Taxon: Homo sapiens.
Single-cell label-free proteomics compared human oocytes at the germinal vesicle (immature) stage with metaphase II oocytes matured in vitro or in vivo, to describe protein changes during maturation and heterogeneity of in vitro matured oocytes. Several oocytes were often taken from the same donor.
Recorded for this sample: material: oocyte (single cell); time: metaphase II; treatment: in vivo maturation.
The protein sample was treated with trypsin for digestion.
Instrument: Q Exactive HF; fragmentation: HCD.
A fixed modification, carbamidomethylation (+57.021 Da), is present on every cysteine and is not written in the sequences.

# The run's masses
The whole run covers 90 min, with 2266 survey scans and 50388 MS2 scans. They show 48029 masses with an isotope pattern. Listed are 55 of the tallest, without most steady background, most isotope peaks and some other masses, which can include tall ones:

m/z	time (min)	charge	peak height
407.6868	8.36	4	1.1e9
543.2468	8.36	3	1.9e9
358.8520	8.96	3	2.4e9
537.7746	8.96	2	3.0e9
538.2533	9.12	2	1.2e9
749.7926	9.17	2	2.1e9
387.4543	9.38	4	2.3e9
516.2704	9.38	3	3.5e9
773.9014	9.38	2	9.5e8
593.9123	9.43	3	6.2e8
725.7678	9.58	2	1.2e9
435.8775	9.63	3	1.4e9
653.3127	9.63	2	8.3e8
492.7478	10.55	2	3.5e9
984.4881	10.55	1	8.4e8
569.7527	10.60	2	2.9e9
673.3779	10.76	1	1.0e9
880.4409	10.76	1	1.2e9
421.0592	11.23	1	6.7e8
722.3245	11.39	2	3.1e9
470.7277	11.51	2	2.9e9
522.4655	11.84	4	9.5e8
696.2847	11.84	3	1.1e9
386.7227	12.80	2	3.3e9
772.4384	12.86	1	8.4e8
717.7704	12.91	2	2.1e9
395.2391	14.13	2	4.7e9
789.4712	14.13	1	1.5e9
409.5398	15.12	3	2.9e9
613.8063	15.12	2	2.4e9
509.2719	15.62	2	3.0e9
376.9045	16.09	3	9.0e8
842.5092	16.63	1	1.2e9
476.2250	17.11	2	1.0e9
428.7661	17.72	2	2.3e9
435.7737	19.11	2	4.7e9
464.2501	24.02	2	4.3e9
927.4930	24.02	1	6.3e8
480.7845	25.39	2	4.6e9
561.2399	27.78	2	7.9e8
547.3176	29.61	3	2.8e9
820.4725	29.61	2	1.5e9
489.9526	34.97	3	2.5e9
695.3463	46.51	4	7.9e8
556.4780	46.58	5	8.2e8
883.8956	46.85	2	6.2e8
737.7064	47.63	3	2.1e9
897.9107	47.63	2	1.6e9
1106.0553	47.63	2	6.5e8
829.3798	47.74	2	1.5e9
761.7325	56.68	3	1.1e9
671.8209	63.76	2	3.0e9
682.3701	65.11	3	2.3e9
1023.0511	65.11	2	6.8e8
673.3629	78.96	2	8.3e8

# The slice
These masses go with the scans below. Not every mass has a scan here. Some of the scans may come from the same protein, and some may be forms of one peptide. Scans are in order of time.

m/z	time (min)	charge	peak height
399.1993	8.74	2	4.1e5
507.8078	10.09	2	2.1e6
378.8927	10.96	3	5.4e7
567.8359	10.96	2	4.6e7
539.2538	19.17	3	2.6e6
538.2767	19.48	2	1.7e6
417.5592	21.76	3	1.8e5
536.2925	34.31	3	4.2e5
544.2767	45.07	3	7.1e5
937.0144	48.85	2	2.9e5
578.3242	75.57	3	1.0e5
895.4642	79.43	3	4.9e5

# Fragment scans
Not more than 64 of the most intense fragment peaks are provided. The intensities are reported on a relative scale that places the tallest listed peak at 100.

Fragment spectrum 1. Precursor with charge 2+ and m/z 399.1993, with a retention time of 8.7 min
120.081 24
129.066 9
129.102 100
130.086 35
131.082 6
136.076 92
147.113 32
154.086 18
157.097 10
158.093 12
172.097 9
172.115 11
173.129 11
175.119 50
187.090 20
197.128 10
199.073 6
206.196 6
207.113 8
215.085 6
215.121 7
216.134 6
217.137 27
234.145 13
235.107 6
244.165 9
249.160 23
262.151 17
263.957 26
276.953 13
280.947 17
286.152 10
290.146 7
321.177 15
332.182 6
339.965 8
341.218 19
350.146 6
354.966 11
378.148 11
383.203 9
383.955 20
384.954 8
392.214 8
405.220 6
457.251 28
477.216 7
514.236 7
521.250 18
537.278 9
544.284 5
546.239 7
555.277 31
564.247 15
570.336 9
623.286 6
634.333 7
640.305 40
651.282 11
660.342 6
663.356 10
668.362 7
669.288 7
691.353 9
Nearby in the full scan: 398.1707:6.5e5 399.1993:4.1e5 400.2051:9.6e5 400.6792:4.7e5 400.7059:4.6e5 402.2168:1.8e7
Likeliest peptide: KNSM(+15.99)SSK [55%] / SCTKSSK [20%] / NKM(+15.99)SSSK [15%]
Source protein: Rho GTPase-activating protein SYDE2 (SYDE2, Q5VT97), if the peptide is right
Explained peaks (best match):
147.11,y1
234.15,y2
321.18,y3
669.29,y6
477.22,b4
564.25,b5
651.28,b6
129.10,y1-H2O
130.09,y1-NH3
216.13,y2-H2O
546.24,b5-H2O
623.29,a6

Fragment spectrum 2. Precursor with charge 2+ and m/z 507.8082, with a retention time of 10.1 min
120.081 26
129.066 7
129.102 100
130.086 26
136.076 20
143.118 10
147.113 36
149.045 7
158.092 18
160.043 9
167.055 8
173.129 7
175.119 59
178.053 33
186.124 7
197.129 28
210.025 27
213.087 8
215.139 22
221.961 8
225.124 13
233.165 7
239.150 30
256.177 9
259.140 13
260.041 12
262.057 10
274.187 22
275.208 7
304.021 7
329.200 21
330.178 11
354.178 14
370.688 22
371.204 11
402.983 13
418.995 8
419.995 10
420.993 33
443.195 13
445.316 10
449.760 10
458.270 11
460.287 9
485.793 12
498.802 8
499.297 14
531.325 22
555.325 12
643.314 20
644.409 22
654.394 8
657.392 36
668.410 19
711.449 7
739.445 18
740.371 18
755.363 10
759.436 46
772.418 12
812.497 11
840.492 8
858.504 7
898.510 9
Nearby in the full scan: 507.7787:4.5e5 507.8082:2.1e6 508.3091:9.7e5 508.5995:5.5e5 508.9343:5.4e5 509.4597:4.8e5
Likeliest peptide: VRDIAIATR [99%]
Source protein: ATPase family AAA domain-containing protein 3A (ATAD3A, Q9NVI7) (or a close relative)
Explained peaks:
175.12,y1
460.29,y4
531.33,y5
644.41,y6
759.44,y7
458.27,y8^2+
256.18,b2
371.20,b3
555.33,b5
668.41,b6
739.45,b7
840.49,b8
158.09,y1-NH3
259.14,y2-NH3
330.18,y3-NH3
898.51,y8-NH3
449.76,y8-NH3^2+
239.15,b2-NH3
354.18,b3-NH3
711.45,a7
812.50,a8
498.80,p-H2O^2+
499.30,p-NH3^2+

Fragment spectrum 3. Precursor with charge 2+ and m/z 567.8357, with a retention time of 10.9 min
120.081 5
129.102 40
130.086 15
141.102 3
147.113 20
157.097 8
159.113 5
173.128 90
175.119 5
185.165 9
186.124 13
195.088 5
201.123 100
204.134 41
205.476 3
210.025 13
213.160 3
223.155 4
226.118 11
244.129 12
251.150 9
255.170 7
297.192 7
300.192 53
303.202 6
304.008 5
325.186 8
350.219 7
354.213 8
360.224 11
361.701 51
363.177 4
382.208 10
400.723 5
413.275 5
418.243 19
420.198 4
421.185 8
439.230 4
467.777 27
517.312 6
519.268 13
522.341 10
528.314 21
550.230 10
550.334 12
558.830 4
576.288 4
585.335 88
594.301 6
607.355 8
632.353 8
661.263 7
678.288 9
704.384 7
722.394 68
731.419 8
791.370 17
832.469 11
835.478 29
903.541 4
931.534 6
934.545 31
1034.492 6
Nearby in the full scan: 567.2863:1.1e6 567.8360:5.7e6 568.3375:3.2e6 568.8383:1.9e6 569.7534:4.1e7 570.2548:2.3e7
Likeliest peptide: TVVLHGPAGVGK [99%]
Source protein: NACHT, LRR and PYD domains-containing protein 7 (NLRP7, Q8WX94)
Explained peaks:
147.11,y1
204.13,y2
303.20,y3
360.22,y4
528.31,y6
585.34,y7
722.39,y8
361.70,y8^2+
835.48,y9
418.24,y9^2+
934.55,y10
467.78,y10^2+
517.31,y11^2+
201.12,b2
300.19,b3
413.28,b4
550.33,b5
607.36,b6
832.47,b9
931.53,b10
129.10,y1-H2O
130.09,y1-NH3
186.12,y2-H2O
173.13,a2
522.34,a5
903.54,a10
558.83,p-H2O^2+
157.10,internal GV
185.17,internal VL-CO
195.09,internal HG
213.16,internal VL
223.16,internal LH-CO
226.12,internal GPA
251.15,internal LH
325.19,internal PAGV
350.22,internal VLH
363.18,internal HGPA
382.21,internal PAGVG

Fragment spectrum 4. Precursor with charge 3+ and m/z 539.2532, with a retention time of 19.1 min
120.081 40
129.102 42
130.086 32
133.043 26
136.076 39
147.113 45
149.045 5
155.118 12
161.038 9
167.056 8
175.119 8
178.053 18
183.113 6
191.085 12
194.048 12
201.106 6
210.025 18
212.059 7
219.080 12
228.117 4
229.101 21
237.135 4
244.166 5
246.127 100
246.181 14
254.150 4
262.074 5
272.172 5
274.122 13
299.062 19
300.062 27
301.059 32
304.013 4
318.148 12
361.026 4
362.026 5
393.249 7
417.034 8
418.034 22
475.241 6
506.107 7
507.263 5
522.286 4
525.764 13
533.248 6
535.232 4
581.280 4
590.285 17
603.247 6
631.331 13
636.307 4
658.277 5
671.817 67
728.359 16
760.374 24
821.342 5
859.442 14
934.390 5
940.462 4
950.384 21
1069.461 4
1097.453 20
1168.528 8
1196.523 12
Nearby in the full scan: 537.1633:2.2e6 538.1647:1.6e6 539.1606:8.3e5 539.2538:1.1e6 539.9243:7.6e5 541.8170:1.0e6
Likeliest peptide: CLYENREEEFVK [99%]
Source protein: NACHT, LRR and PYD domains-containing protein 11 (NLRP11, P59045)
Explained peaks:
147.11,y1
246.18,y2
393.25,y3
525.76,y8^2+
590.29,y9^2+
671.82,y10^2+
728.36,y11^2+
274.12,b2
129.10,y1-H2O
130.09,y1-NH3
581.28,y9-H2O^2+
603.25,b9-H2O^2+
133.04,a1
246.13,a2
533.25,p-H2O^3+
120.08,F immonium
136.08,Y immonium

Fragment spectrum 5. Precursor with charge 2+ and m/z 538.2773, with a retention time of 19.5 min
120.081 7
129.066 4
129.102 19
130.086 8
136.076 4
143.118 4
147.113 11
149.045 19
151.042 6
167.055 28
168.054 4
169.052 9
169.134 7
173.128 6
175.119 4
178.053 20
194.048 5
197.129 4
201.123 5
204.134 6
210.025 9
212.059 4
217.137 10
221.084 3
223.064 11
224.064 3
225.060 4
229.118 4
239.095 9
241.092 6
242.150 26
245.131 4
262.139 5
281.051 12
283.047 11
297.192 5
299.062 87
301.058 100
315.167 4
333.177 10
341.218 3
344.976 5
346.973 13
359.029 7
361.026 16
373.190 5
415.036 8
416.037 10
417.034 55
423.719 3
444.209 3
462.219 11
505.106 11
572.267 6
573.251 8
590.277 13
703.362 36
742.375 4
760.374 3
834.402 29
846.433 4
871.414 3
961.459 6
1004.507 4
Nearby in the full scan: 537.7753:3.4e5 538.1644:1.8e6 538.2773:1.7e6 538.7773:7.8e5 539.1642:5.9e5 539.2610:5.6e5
Likeliest peptide: AGLMLQEADK [99%]
Source protein: Plastin-1 (PLS1, Q14651)
Explained peaks:
147.11,y1
262.14,y2
333.18,y3
462.22,y4
590.28,y5
703.36,y6
834.40,y7
1004.51,y9
129.07,b2
242.15,b3
373.19,b4
129.10,y1-H2O
130.09,y1-NH3
315.17,y3-H2O
444.21,y4-H2O
572.27,y5-H2O
573.25,y5-NH3

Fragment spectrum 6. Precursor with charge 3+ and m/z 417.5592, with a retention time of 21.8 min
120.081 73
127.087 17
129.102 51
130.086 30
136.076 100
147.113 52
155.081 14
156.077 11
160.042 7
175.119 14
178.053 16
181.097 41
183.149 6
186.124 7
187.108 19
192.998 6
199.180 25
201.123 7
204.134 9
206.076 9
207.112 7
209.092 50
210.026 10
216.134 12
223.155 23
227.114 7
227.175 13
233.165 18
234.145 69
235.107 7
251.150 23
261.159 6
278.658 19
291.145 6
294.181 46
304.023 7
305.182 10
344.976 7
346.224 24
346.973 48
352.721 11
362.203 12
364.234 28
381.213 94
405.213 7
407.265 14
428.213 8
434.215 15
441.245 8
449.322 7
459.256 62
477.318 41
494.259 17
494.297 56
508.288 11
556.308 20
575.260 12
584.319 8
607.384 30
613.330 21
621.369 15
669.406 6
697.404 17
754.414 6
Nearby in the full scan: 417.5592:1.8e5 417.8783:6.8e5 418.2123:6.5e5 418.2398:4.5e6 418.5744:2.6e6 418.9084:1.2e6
Likeliest peptide: NILMYGPPGTGK as its M+3 isotope [98%]
Source protein: ATPase family AAA domain-containing protein 3A (ATAD3A, Q9NVI7)
Explained peaks:
147.11,y1
204.13,y2
305.18,y3
362.20,y4
459.26,y5
556.31,y6
278.66,y6^2+
613.33,y7
129.10,y1-H2O
130.09,y1-NH3
186.12,y2-H2O
187.11,y2-NH3
441.25,y5-H2O
136.08,Y immonium

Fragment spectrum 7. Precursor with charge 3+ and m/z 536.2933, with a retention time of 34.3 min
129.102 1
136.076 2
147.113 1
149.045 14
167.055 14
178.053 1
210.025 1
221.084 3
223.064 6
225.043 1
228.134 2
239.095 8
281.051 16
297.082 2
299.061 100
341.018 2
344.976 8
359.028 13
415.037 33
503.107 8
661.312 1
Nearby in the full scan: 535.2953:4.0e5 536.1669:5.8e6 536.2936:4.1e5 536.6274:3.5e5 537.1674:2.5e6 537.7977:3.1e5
Likeliest peptide: LNLLQNHLGN(+0.98)DGVAK [45%] / another sequence or form [55%]
Source protein: NACHT, LRR and PYD domains-containing protein 11 (NLRP11, P59045), if the peptide is right
Explained peaks:
147.11,y1
661.31,y7
228.13,b2
129.10,y1-H2O

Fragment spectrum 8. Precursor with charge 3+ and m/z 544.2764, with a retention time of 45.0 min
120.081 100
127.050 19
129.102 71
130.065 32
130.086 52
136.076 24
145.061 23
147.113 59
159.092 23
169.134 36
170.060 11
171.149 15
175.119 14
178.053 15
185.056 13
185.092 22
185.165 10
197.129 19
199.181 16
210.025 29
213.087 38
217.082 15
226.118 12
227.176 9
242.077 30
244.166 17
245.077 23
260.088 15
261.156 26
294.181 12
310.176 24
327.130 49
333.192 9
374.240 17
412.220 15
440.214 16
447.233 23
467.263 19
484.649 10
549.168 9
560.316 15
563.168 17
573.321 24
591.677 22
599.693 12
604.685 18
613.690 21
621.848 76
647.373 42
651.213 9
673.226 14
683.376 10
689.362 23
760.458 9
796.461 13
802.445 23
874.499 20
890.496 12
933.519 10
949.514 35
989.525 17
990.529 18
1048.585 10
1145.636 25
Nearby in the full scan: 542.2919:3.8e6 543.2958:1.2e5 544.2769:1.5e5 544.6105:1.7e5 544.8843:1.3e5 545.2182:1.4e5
Likeliest peptide: GSDEPPVFLEIHYK [99%]
Source protein: Cytosol aminopeptidase (LAP3, P28838)
Explained peaks:
147.11,y1
310.18,y2
447.23,y3
560.32,y4
689.36,y5
802.45,y6
949.51,y7
1048.59,y8
1145.64,y9
573.32,y9^2+
621.85,y10^2+
145.06,b2
260.09,b3
129.10,y1-H2O
130.09,y1-NH3
127.05,b2-H2O
242.08,b3-H2O
169.13,internal PV-CO
197.13,internal PV
217.08,internal DE-CO
245.08,internal DE
294.18,internal PPV
683.38,internal PPVFLE
120.08,F immonium
136.08,Y immonium

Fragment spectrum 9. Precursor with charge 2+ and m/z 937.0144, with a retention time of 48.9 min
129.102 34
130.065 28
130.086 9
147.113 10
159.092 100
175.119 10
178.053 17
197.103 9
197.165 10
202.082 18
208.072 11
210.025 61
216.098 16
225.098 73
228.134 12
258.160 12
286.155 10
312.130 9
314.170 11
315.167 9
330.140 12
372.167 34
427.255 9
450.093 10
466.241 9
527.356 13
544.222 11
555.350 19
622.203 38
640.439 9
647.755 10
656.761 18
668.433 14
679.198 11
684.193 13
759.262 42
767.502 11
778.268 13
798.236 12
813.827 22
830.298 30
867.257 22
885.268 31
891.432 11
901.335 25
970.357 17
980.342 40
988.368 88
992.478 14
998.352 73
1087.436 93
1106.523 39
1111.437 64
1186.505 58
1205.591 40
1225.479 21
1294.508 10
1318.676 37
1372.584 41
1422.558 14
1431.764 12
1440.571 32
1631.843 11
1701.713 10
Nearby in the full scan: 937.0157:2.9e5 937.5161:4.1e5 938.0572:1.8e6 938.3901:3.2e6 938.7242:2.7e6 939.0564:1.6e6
Likeliest peptide: KLAEILVNTSSENWIR [99%]
Source protein: NACHT, LRR and PYD domains-containing protein 7 (NLRP7, Q8WX94)
Explained peaks:
175.12,y1
891.43,y7
992.48,y8
1106.52,y9
1205.59,y10
1318.68,y11
1431.76,y12
1631.84,y14
555.35,b5
668.43,b6
767.50,b7
527.36,a5
640.44,a6
159.09,W immonium

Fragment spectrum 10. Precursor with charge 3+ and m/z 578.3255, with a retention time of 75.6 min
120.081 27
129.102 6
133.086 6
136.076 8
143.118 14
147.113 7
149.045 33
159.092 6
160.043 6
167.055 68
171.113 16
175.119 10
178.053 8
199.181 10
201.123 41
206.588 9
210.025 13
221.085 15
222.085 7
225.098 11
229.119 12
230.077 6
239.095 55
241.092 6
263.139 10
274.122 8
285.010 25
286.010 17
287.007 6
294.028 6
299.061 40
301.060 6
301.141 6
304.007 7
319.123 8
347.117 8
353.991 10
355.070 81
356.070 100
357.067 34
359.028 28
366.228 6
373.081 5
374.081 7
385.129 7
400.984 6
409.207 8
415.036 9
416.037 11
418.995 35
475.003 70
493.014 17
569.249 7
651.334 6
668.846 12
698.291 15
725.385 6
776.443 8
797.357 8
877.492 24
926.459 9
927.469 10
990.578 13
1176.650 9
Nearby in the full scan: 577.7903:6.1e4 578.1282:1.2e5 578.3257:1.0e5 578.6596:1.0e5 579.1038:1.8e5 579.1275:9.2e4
Likeliest peptide: VAILCWITCTVLKR [90%]
Source protein: NACHT, LRR and PYD domains-containing protein 11 (NLRP11, P59045)
Explained peaks:
175.12,y1
776.44,y6
877.49,y7
990.58,y8
1176.65,y9
668.85,y10^2+
725.39,y11^2+
171.11,b2
143.12,a2
159.09,W immonium

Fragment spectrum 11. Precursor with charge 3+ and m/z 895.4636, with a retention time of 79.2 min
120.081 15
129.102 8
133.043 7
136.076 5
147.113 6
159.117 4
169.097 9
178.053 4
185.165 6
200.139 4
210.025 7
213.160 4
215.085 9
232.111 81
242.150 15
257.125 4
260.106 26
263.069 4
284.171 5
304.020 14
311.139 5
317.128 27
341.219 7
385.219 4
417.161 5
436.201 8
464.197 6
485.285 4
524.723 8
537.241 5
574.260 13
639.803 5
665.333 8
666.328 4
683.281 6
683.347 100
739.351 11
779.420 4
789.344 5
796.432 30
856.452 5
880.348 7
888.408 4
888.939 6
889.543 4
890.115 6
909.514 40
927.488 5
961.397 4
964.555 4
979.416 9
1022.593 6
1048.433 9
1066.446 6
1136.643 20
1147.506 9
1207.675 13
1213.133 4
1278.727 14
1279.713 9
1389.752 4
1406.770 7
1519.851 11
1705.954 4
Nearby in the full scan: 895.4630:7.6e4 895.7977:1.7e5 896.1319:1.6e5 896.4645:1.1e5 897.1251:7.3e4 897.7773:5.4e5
Likeliest peptide: CVGFTEADVSVLQAANILLPSNTHK [99%]
Source protein: NACHT, LRR and PYD domains-containing protein 11 (NLRP11, P59045)
Explained peaks:
147.11,y1
284.17,y2
385.22,y3
683.35,y6
796.43,y7
909.51,y8
1022.59,y9
1136.64,y10
1207.68,y11
1278.73,y12
1406.77,y13
1519.85,y14
1705.95,y16
1213.13,y23^2+
260.11,b2
317.13,b3
464.20,b4
880.35,b8
979.42,b9
1066.45,b10
129.10,y1-H2O
665.33,y6-H2O
666.33,y6-NH3
1389.75,y13-NH3
961.40,b9-H2O
1048.43,b10-H2O
1147.51,b11-H2O
133.04,a1
232.11,a2
436.20,a4
185.17,internal VL-CO
213.16,internal VL
242.15,internal LQ
257.13,internal AAN
341.22,internal VLQ
417.16,internal TEAD
537.24,internal PSNTH
120.08,F immonium

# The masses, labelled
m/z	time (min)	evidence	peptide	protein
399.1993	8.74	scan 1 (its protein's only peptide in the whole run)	KNSM(+15.99)SSK (uncertain)	SYDE2, if the peptide is right (rests on one peptide)
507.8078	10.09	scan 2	VRDIAIATR	ATAD3A (or a close relative)
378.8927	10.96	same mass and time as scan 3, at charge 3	TVVLHGPAGVGK	NLRP7
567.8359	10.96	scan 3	TVVLHGPAGVGK	NLRP7
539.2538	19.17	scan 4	CLYENREEEFVK	NLRP11
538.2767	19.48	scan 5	AGLMLQEADK	PLS1
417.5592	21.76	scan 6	NILMYGPPGTGK as its M+3 isotope	ATAD3A
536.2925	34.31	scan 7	LNLLQNHLGN(+0.98)DGVAK (only a guess)	NLRP11, if the peptide is right
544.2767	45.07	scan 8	GSDEPPVFLEIHYK	LAP3
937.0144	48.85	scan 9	KLAEILVNTSSENWIR	NLRP7
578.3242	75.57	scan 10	VAILCWITCTVLKR	NLRP11
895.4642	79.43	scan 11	CVGFTEADVSVLQAANILLPSNTHK	NLRP11

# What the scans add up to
- Scans 2 and 6: 2 peptides of ATPase family AAA domain-containing protein 3A (ATAD3A, Q9NVI7). These scans cover residues 328-336 and 347-358 of its 586 residues. 1 of the peptides could also come from a close relative.
- Scans 3 and 9: 2 peptides of NACHT, LRR and PYD domains-containing protein 7 (NLRP7, Q8WX94). These scans cover residues 53-68 and 173-184 of its 980 residues.
- Scans 4, 10 and 11: 3 peptides of NACHT, LRR and PYD domains-containing protein 11 (NLRP11, P59045). These scans cover residues 338-351, 419-443 and 548-559 of its 1033 residues. Scan 7 may belong here too.